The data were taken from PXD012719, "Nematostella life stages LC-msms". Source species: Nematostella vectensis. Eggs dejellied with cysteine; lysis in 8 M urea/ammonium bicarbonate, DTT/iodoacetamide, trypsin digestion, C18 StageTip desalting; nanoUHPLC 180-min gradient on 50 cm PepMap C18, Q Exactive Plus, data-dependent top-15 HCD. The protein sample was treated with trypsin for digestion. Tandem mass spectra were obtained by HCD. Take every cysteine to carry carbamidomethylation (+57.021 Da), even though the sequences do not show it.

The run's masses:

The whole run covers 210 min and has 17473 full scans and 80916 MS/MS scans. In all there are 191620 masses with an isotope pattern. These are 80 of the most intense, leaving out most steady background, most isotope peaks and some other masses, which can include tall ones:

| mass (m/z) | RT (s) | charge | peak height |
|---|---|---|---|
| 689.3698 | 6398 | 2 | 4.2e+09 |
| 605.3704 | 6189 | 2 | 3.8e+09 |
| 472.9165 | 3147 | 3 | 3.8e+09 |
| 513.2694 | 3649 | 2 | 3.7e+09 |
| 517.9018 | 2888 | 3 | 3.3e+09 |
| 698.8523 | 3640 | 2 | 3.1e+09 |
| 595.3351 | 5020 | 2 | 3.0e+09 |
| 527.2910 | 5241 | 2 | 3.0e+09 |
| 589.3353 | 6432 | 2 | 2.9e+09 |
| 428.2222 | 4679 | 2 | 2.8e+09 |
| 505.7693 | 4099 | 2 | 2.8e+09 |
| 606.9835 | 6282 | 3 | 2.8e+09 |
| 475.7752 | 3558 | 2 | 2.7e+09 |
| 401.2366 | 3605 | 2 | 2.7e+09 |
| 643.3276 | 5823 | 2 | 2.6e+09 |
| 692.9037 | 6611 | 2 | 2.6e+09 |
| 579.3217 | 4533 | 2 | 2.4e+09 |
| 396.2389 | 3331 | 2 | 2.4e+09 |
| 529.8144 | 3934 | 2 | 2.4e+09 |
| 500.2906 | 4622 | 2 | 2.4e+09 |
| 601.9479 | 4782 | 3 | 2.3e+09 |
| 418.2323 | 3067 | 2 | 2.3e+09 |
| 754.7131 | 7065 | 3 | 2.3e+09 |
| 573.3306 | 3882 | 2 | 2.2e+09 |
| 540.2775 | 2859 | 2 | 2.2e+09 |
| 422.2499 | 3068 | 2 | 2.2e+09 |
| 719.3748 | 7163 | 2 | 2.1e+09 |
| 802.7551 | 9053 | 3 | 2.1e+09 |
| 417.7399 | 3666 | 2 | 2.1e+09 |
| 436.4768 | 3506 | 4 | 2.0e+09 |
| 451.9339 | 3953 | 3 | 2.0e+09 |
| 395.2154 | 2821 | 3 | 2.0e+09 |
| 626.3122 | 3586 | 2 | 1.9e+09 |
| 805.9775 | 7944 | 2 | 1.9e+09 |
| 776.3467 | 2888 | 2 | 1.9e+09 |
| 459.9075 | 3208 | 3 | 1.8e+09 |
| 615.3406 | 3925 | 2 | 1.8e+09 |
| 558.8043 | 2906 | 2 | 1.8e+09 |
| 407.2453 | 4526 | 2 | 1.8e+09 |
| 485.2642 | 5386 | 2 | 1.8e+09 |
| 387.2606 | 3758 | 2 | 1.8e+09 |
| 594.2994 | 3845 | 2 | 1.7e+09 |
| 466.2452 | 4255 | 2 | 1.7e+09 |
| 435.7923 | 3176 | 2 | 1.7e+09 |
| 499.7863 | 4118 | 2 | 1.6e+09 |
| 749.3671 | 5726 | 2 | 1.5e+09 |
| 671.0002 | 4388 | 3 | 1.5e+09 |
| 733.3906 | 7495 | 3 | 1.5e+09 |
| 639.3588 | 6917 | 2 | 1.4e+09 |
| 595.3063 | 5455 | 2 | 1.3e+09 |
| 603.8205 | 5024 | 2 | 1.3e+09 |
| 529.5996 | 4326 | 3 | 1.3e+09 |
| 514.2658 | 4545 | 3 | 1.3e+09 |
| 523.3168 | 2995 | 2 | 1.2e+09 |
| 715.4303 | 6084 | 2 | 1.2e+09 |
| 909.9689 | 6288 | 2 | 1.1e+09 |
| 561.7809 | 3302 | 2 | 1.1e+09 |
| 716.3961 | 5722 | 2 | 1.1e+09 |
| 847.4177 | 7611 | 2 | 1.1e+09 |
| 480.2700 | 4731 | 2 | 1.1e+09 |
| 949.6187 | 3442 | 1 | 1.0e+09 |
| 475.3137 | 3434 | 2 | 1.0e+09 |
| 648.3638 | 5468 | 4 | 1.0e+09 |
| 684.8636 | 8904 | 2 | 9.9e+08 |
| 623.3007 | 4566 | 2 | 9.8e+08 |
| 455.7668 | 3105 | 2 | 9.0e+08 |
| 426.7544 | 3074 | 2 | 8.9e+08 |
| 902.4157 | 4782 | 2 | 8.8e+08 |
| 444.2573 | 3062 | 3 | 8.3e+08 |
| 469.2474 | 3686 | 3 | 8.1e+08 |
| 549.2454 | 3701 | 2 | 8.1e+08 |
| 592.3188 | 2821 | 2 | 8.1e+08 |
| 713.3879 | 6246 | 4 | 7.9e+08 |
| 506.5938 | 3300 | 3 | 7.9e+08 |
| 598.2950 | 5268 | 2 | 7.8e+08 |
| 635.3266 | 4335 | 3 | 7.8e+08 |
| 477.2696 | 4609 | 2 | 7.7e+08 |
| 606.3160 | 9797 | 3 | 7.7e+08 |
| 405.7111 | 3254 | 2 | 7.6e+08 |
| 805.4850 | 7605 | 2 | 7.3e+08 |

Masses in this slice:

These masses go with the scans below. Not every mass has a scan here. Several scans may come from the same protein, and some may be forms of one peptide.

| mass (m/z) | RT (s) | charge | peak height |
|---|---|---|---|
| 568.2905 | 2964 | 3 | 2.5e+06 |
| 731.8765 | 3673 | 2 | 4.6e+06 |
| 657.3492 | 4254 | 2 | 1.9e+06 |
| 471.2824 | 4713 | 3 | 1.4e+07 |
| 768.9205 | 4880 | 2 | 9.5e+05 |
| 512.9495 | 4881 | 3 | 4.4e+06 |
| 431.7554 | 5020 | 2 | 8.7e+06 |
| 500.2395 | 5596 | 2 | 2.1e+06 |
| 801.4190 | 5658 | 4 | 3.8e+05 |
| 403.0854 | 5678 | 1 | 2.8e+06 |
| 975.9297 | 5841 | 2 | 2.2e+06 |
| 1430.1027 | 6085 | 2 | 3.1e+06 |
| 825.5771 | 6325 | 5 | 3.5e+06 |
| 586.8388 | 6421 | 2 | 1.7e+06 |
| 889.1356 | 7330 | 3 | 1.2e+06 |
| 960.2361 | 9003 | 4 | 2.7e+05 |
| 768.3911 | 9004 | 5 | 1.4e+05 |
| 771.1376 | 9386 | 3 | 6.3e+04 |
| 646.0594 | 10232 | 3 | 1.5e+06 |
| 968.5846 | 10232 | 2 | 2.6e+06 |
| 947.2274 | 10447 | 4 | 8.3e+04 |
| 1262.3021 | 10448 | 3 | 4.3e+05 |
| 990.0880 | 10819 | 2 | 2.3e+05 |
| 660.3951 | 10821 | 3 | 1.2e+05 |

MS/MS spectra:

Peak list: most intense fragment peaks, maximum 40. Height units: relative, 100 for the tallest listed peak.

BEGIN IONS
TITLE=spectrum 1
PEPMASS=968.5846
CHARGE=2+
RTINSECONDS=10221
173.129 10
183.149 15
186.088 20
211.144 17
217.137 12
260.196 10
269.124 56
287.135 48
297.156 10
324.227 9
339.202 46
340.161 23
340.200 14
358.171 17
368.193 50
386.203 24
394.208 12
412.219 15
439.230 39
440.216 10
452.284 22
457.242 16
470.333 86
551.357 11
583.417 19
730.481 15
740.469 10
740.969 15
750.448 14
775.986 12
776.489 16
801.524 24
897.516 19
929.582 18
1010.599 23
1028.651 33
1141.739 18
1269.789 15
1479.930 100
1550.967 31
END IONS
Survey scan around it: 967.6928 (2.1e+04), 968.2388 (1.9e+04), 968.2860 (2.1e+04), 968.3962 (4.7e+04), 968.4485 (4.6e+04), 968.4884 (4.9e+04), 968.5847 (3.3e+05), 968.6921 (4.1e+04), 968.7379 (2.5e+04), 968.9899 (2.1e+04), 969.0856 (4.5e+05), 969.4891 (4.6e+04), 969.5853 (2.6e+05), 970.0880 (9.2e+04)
Possible identities: {"ANTVAPLQIVQAFLPLLK": 0.99}
From: C-factor (NEMVEDRAFT_v1g175823, A7SZQ8)
What each peak is: internal PL-CO (183.149), b2 (186.088), internal PL (211.144), y2 (260.196), b3-H2O (269.124), b3 (287.135), internal LPL (324.227), internal PLQ (339.202), b4-H2O (368.193), b4 (386.203), b5-H2O (439.230), b5-NH3 (440.216), internal PLQI (452.284), b5 (457.242), y4 (470.333), internal PLQIV (551.357), y5 (583.417), y6 (730.481), y13^2 (740.469), y13^2 iso1 (740.969), y14^2 (775.986), y14^2 iso1 (776.489), y7 (801.524), y8 (929.582), y9 (1028.651), y10 (1141.739), y11 (1269.789), y13 (1479.930), y14 (1550.967)

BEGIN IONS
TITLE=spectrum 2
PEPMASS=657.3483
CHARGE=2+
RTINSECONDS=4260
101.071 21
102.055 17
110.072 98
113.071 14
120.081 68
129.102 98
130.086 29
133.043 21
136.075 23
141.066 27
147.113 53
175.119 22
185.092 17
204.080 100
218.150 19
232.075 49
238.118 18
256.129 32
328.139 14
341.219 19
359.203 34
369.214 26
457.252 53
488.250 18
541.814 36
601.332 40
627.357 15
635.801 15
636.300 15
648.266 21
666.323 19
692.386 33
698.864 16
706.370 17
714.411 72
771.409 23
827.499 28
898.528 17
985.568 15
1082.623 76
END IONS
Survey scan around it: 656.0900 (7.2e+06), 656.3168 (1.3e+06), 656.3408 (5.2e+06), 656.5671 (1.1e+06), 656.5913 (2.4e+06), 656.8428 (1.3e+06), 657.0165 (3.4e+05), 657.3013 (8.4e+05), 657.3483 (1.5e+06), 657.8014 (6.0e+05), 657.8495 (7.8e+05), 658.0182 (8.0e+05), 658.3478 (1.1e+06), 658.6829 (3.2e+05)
Possible identities: {"CAPSAIIIEPSR": 0.99}
From: ATP-dependent RNA helicase (NEMVEDRAFT_v1g199320, A7RMK9)
What each peak is: imm. E (102.055), a1 (133.043), y1 (175.119), a2 (204.080), b2 (232.075), internal APS-H2O (238.118), internal APS (256.129), y3 (359.203), internal PSAI (369.214), y4 (488.250), y10^2 (541.814), y5 (601.332), y6 (714.411), y7 (827.499), y8 (898.528), y9 (985.568), y10 (1082.623)

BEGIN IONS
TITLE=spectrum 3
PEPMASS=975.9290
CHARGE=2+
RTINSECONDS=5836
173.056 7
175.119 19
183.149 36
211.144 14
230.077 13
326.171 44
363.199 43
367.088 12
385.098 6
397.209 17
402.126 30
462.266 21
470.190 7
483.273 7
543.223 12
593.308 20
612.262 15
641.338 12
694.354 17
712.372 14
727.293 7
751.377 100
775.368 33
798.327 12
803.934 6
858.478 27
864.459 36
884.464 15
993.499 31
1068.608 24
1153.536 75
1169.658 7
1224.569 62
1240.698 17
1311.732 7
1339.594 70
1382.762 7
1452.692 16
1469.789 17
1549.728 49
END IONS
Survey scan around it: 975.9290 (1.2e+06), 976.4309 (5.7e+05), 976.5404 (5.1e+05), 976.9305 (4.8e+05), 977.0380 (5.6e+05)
Possible identities: {"GDNDPIDACEIGTMVSTR": 0.99}
From: Inorganic pyrophosphatase (NEMVEDRAFT_v1g191879, A7SNY2)
What each peak is: b2 (173.056), y1 (175.119), internal PI-CO (183.149), internal PI (211.144), internal DN (230.077), internal DPI (326.171), y3 (363.199), b4-NH3 (385.098), internal PIDA (397.209), b4 (402.126), y4 (462.266), y5 (593.308), b6 (612.262), y6 (694.354), b7 (727.293), y7 (751.377), y14^2 (775.368), b8 (798.327), y8 (864.459), y9 (993.499), y10 (1153.536), y11 (1224.569), y12 (1339.594), y13 (1452.692), y14 (1549.728)

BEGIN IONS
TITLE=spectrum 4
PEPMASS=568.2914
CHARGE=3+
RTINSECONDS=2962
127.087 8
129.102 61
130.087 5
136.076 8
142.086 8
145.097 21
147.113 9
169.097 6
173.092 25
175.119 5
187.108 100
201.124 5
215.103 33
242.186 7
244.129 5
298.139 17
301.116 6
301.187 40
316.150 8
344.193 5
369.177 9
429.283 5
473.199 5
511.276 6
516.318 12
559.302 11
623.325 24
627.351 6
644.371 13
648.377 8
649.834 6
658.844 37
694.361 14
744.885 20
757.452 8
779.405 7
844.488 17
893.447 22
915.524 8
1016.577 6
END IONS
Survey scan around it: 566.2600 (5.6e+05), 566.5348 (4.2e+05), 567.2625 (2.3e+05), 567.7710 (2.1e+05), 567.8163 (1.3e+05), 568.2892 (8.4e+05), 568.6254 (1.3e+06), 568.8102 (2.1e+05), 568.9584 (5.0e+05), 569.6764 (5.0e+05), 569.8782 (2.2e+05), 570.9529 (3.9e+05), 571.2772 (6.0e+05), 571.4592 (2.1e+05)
Possible identities: {"DVTAAGGDTASIQSKPGK": 0.99}
From: ATP-dependent RNA helicase (NEMVEDRAFT_v1g199320, A7RMK9)
What each peak is: y1-H2O (129.102), y1-NH3 (130.087), internal TA-CO (145.097), y1 (147.113), internal TA (173.092), a2 (187.108), internal VT (201.124), b2 (215.103), internal TAA (244.129), b3-H2O (298.139), internal AGGD (301.116), y3 (301.187), b3 (316.150), internal QSK (344.193), b4-H2O (369.177), y4 (429.283), y5 (516.318), y13^2 (623.325), y6-NH3 (627.351), y6 (644.371), y14-H2O^2 (649.834), y14^2 (658.844), y15^2 (694.361), y16^2 (744.885), y7 (757.452), y8 (844.488), y9 (915.524), y10 (1016.577)

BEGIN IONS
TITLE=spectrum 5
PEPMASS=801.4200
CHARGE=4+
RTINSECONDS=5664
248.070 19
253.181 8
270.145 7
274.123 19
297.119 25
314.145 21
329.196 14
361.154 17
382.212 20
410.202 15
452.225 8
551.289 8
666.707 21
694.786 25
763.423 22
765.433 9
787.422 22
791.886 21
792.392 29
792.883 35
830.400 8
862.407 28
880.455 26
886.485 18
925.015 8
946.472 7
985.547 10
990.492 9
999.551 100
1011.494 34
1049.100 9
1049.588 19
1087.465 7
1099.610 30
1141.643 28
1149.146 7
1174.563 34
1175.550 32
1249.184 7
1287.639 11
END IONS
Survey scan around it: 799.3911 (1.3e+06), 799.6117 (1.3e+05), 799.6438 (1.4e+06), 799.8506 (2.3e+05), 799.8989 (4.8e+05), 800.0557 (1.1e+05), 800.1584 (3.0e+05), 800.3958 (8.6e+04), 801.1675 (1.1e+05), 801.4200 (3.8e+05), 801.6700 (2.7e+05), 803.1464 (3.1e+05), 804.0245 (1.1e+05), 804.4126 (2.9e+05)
Possible identities: {"ICNTTDAEVTVPIQRPQAPFSLPSHIPGR at M+1": 0.90}
From: Centrosomal protein of 192 kDa (NEMVEDRAFT_v1g246496, A7SP28)
What each peak is: b2 (274.123), y3 (329.196), y7^2 (382.212), y18^3 (666.707), y7 (763.423), y18^2 (999.551), y19^2 (1049.100), b10-H2O (1087.465), y20^2 (1099.610), y21^2 (1149.146), y23^2 (1249.184)

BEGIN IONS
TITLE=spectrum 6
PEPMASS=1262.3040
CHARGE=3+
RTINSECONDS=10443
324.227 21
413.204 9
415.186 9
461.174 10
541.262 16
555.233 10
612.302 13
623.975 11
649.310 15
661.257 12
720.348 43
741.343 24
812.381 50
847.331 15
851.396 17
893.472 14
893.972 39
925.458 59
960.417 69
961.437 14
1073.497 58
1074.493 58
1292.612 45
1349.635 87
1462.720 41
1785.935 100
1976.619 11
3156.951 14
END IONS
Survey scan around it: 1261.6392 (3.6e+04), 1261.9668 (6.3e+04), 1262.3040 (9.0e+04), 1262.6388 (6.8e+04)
Possible identities: {"AVEDMDWLLPTDVQAEAIPLILGGGDVLMAAETGSGK at M+2": 0.90}
From: ATP-dependent RNA helicase (NEMVEDRAFT_v1g199320, A7RMK9)
What each peak is: internal LLP (324.227), internal PTDV (413.204), b4 (415.186), internal PTDVQ (541.262), internal PTDVQA (612.302), y7 (649.310), b6 (661.257), y8 (720.348), b7 (847.331), y9 (851.396), y19^2 (893.472), y19^2 iso1 (893.972), b8 (960.417), b9 (1073.497), b9 iso1 (1074.493), y14 (1292.612), y15 (1349.635), y16 (1462.720), y19 (1785.935)

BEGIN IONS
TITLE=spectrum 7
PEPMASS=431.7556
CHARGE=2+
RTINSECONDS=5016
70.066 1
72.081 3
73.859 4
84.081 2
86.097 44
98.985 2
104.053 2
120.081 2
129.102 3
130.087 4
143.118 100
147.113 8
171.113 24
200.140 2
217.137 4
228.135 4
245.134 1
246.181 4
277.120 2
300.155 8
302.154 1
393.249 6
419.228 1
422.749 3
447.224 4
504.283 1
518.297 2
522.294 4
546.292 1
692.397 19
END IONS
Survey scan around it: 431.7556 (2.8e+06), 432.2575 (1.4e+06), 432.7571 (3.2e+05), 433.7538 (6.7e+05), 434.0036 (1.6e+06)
Possible identities: {"GLGLEFVK": 0.90, "GIGLEFVK": 0.10}
Mass alone cannot separate the I and L versions.
From: C-factor (NEMVEDRAFT_v1g175823, A7SZQ8)
What each peak is (best match): imm. V (72.081), imm. K-NH3 (84.081), imm. L/I (86.097), imm. F (120.081), y1-H2O (129.102), y1-NH3 (130.087), a2 (143.118), y1 (147.113), b2 (171.113), a3 (200.140), b3 (228.135), y2 (246.181), internal EF (277.120), internal GLE (300.155), y3 (393.249), prec-H2O^2 (422.749), internal GLEF (447.224), y4-H2O (504.283), y4 (522.294), y6 (692.397)

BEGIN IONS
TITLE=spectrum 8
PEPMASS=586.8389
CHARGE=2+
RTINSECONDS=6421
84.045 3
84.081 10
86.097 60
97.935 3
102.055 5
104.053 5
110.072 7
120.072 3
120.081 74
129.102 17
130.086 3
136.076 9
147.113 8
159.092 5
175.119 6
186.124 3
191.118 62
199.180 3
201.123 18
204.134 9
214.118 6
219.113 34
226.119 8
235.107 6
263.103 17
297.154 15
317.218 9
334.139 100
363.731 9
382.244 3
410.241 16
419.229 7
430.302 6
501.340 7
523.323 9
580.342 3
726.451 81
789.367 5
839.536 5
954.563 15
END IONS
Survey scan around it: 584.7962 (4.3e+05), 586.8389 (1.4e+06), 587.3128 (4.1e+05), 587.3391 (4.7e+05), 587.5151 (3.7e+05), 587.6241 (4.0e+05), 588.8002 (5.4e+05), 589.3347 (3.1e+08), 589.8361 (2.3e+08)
Possible identities: {"AFDIPQALLGK": 0.99}
From: ATP-dependent RNA helicase (NEMVEDRAFT_v1g199320, A7RMK9)
What each peak is: imm. Q-NH3 (84.045), imm. K-NH3 (84.081), imm. L/I (86.097), imm. F (120.081), y1-H2O (129.102), y1-NH3 (130.086), y1 (147.113), y2-H2O (186.124), a2 (191.118), y2 (204.134), b2 (219.113), internal PQ (226.119), internal FD-CO (235.107), internal FD (263.103), internal PQA (297.154), y3 (317.218), b3 (334.139), y7^2 (363.731), internal IPQA (410.241), y4 (430.302), y5 (501.340), internal PQALL (523.323), internal PQALLG (580.342), y7 (726.451), y8 (839.536), y9 (954.563)

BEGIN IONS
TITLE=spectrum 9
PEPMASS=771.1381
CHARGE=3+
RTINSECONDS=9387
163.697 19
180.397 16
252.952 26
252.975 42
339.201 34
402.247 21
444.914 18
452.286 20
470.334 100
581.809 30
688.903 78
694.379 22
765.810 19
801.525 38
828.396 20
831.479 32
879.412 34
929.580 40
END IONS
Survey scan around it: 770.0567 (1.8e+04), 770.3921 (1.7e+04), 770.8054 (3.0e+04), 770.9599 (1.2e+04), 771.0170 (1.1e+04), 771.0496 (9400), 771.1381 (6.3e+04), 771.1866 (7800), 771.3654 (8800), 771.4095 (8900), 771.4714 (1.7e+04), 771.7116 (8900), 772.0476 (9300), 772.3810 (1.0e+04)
Possible identities: {"VFKANTVAPLQIVQAFLPLLK at M+1": 0.60}
From: C-factor (NEMVEDRAFT_v1g175823, A7SZQ8), if the peptide is right
What each peak is: internal PLQ (339.201), internal PLQI (452.286), y4 (470.334), y7 (801.525), b8 (831.479), y8 (929.580)

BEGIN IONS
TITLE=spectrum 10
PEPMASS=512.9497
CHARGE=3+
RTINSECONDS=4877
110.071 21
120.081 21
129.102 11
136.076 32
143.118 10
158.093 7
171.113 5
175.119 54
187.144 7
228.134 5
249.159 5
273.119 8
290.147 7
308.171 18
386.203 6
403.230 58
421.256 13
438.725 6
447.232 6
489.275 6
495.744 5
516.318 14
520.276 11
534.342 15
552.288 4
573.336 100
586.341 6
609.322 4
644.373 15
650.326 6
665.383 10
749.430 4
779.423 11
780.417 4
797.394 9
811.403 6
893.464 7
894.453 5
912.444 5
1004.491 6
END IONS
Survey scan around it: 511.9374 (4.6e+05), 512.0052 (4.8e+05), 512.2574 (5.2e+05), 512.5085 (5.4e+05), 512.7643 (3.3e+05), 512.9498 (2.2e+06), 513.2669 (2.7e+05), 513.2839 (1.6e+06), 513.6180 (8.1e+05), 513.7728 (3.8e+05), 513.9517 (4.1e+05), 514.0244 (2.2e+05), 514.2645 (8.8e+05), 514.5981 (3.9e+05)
Possible identities: {"GLHILMNNAGIIDR": 0.99}
From: C-factor (NEMVEDRAFT_v1g175823, A7SZQ8)
What each peak is: imm. H (110.071), a2 (143.118), y1-NH3 (158.093), b2 (171.113), y1 (175.119), y2-NH3 (273.119), y2 (290.147), b3 (308.171), y3-NH3 (386.203), y3 (403.230), b4 (421.256), b8-NH3^2 (438.725), b8^2 (447.232), y4 (516.318), b5 (534.342), y5 (573.336), y6 (644.373), b6 (665.383), b7 (779.423), b8 (893.464), b10-NH3 (1004.491)

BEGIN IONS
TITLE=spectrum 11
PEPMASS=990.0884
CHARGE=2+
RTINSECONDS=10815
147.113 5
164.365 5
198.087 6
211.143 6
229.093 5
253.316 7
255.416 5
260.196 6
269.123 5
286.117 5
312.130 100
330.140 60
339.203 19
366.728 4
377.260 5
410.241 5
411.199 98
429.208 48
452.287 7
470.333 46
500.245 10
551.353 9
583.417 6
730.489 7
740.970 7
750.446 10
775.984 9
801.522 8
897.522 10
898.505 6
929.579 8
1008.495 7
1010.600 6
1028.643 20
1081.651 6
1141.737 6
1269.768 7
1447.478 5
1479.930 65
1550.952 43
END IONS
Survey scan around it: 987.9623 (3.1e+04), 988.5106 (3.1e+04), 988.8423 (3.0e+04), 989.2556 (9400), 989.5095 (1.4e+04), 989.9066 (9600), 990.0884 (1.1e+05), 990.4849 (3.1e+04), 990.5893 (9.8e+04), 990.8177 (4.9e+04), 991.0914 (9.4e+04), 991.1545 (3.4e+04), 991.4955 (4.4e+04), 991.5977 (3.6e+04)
Relative to scan 1, this peptide measures about 43.01 Da heavier. The peaks in common include that scan's y6, y7, y8, y9, y10, y13, y14 and y14^2. Moved by the same mass: scan 1's b2 to 229.093, b3 to 330.140, b4 to 429.208, b5 to 500.245.
Possible identities: {"[Carbamyl]-ANTVAPLQIVQAFLPLLK": 0.90}
From: C-factor (NEMVEDRAFT_v1g175823, A7SZQ8)
What each peak is: y1 (147.113), internal PL (211.143), b2 (229.093), y2 (260.196), b3-H2O (312.130), b3 (330.140), internal PLQ (339.203), internal APLQ (410.241), b4-H2O (411.199), b4 (429.208), internal PLQI (452.287), y4 (470.333), b5 (500.245), internal PLQIV (551.353), y5 (583.417), y6 (730.489), y14^2 (775.984), y7 (801.522), y8 (929.579), y9 (1028.643), y10 (1141.737), y13 (1479.930), y14 (1550.952)

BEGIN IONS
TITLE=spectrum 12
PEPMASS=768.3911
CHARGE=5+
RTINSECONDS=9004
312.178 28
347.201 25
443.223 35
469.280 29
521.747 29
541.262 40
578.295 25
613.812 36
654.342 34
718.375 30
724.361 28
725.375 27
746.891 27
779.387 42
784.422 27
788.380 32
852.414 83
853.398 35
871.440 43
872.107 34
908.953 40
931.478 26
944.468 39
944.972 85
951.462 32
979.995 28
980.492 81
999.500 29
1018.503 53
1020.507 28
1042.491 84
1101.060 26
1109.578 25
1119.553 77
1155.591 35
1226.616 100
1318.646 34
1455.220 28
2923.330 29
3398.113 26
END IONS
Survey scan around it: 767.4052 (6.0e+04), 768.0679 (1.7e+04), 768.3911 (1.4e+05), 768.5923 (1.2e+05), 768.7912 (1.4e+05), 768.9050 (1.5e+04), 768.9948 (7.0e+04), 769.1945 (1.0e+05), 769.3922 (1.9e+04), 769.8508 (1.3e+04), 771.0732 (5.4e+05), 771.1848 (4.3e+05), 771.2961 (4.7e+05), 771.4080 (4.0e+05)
Possible identities: {"GAVFQTHTAELAPSVQELAALEQQAQTSFIDLMHR": 0.90}
From: ATP-dependent RNA helicase (NEMVEDRAFT_v1g199320, A7RMK9)
What each peak is: y2 (312.178), y3 (443.223), b10^2 (521.747), internal PSVQE (541.262), b11^2 (578.295), b12^2 (613.812), internal PSVQEL (654.342), y13-NH3^2 (779.387), y6 (784.422), y14^2 (852.414), y23^3 (871.440), y15^2 (908.953), y7 (931.478), y16^2 (944.468), y16^2 iso1 (944.972), y17^2 (979.995), y27^3 (999.500), y8 (1018.503), b10 (1042.491), y19^2 (1101.060), y9 (1119.553), b11 (1155.591), b12 (1226.616), y11 (1318.646)

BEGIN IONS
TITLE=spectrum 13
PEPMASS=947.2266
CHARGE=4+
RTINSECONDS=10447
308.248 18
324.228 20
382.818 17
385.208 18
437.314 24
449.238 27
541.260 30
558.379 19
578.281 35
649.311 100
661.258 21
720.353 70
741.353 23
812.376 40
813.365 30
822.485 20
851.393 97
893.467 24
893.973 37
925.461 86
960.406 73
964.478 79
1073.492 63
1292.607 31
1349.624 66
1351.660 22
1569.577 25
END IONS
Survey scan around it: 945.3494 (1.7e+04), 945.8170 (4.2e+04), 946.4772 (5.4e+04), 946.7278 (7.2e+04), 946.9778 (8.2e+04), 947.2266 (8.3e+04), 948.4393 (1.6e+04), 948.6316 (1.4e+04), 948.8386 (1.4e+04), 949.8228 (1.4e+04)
Possible identities: {"AVEDMDWLLPTDVQAEAIPLILGGGDVLMAAETGSGK at M+3": 0.75, "AVEDMDWLLPTDVQ[Deamidated]AEAIPLILGGGDVLMAAETGSGK at M+2": 0.10}
The 1 Da shift has two readings: isotope or deamidation.
From: ATP-dependent RNA helicase (NEMVEDRAFT_v1g199320, A7RMK9)
What each peak is (best match): internal LLP (324.228), internal AEAI (385.208), internal IPLI (437.314), y5 (449.238), internal PTDVQ (541.260), y6 (578.281), y7 (649.311), b6 (661.258), y8 (720.353), y9 (851.393), y19^2 (893.467), y19^2 iso1 (893.973), b8 (960.406), y10 (964.478), b9 (1073.492), y14 (1292.607), y15 (1349.624)

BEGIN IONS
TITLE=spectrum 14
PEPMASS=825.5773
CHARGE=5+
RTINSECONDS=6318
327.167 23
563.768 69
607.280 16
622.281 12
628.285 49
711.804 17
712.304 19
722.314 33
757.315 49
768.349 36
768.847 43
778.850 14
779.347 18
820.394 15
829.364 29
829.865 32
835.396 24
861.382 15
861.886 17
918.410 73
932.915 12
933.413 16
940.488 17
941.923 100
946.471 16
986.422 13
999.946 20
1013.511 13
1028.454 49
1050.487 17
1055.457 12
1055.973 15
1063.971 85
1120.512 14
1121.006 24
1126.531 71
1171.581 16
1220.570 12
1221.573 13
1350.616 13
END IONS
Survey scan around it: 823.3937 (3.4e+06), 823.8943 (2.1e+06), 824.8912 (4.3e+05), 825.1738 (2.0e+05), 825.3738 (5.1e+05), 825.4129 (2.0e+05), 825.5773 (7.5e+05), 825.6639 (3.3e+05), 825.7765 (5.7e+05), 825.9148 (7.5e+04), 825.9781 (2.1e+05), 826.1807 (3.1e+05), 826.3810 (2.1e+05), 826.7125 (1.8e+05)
Possible identities: none found

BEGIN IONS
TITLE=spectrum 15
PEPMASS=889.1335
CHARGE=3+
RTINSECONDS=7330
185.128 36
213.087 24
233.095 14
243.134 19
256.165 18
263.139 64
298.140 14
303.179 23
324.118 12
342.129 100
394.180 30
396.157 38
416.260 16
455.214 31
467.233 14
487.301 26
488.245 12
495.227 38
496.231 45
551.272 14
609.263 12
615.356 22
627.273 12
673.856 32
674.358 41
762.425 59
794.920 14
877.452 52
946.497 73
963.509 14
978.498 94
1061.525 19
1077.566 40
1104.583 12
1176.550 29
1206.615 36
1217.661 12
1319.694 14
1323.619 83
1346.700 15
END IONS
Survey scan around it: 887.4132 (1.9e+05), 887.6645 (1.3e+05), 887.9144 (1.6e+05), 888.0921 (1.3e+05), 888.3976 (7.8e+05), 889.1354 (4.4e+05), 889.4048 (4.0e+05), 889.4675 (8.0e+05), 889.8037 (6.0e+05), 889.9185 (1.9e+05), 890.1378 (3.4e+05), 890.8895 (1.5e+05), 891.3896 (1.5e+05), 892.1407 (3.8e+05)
Possible identities: {"LAAENQNLHLLELEVTDFQAIQR": 0.99}
From: C-factor (NEMVEDRAFT_v1g175823, A7SZQ8)
What each peak is: b2 (185.128), internal LE (243.134), b3 (256.165), y2 (303.179), y3 (416.260), y4 (487.301), y5 (615.356), b12^2 (673.856), b12^2 iso1 (674.358), y6 (762.425), b14^2 (794.920), y7 (877.452), y8 (978.498), y9 (1077.566), b10 (1104.583), y10 (1206.615), b11 (1217.661), y11 (1319.694), b12 (1346.700)

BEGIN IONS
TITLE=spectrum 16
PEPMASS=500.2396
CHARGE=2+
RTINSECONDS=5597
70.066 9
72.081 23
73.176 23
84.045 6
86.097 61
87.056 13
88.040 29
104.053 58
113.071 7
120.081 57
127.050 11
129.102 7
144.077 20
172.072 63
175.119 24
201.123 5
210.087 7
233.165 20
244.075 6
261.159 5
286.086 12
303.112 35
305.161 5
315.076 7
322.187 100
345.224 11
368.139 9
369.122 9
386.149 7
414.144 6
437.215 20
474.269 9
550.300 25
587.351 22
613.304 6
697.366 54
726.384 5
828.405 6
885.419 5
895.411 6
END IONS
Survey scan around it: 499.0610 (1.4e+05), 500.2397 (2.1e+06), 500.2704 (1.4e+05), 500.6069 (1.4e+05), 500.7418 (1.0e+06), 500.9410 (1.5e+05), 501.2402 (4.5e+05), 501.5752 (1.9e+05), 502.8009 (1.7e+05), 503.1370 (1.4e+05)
Possible identities: {"NGMFIDFR": 0.99}
From: C-factor (NEMVEDRAFT_v1g175823, A7SZQ8)
What each peak is: imm. L/I (86.097), a1 (87.056), imm. D (88.040), imm. M (104.053), imm. F (120.081), a2 (144.077), b2 (172.072), y1 (175.119), internal FI-CO (233.165), internal FI (261.159), b3-NH3 (286.086), b3 (303.112), y2-NH3 (305.161), y2 (322.187), y3 (437.215), y4 (550.300), y5 (697.366), y6 (828.405)

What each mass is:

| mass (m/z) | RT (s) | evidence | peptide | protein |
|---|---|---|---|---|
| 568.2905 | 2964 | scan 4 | DVTAAGGDTASIQSKPGK | ATP-dependent RNA helicase (A7RMK9) |
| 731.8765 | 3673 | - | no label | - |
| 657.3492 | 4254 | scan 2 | CAPSAIIIEPSR | ATP-dependent RNA helicase (A7RMK9) |
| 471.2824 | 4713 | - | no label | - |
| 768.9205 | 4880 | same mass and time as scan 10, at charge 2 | GLHILMNNAGIIDR | C-factor (A7SZQ8) |
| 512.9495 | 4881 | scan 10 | GLHILMNNAGIIDR | C-factor (A7SZQ8) |
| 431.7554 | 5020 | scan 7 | GLGLEFVK | C-factor (A7SZQ8) |
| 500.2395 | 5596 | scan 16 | NGMFIDFR | C-factor (A7SZQ8) |
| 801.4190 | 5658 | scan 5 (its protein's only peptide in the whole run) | ICNTTDAEVTVPIQRPQAPFSLPSHIPGR at M+1 | Centrosomal protein of 192 kDa (A7SP28) (rests on one peptide) |
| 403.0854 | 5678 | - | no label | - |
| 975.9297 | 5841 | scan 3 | GDNDPIDACEIGTMVSTR | Inorganic pyrophosphatase (A7SNY2) |
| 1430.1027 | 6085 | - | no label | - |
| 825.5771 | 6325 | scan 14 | no label | - |
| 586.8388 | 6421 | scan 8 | AFDIPQALLGK | ATP-dependent RNA helicase (A7RMK9) |
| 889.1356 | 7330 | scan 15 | LAAENQNLHLLELEVTDFQAIQR | C-factor (A7SZQ8) |
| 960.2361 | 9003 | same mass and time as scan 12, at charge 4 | GAVFQTHTAELAPSVQELAALEQQAQTSFIDLMHR | ATP-dependent RNA helicase (A7RMK9) |
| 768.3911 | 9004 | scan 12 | GAVFQTHTAELAPSVQELAALEQQAQTSFIDLMHR | ATP-dependent RNA helicase (A7RMK9) |
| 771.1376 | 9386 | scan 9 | VFKANTVAPLQIVQAFLPLLK at M+1 (uncertain) | C-factor (A7SZQ8), if the peptide is right |
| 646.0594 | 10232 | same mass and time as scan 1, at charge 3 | ANTVAPLQIVQAFLPLLK | C-factor (A7SZQ8) |
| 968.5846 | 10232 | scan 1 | ANTVAPLQIVQAFLPLLK | C-factor (A7SZQ8) |
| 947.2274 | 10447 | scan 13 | AVEDMDWLLPTDVQAEAIPLILGGGDVLMAAETGSGK at M+3 (uncertain) | ATP-dependent RNA helicase (A7RMK9) |
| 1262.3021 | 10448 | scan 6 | AVEDMDWLLPTDVQAEAIPLILGGGDVLMAAETGSGK at M+2 | ATP-dependent RNA helicase (A7RMK9) |
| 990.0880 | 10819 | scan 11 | [Carbamyl]-ANTVAPLQIVQAFLPLLK | C-factor (A7SZQ8) |
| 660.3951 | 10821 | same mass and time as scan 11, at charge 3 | [Carbamyl]-ANTVAPLQIVQAFLPLLK | C-factor (A7SZQ8) |

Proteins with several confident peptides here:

- Scans 1, 7, 10, 11, 15 and 16: 5 peptides of C-factor (NEMVEDRAFT_v1g175823, A7SZQ8). These scans cover residues 16-23, 53-75, 88-101, 118-135 and 241-248 of its 254 residues. Scan 9 may belong here too.
- Scans 2, 4, 6, 8, 12 and 13: 5 peptides of ATP-dependent RNA helicase (NEMVEDRAFT_v1g199320, A7RMK9). These scans cover residues 17-53, 228-238, 277-294, 299-310 and 827-861 of its 867 residues.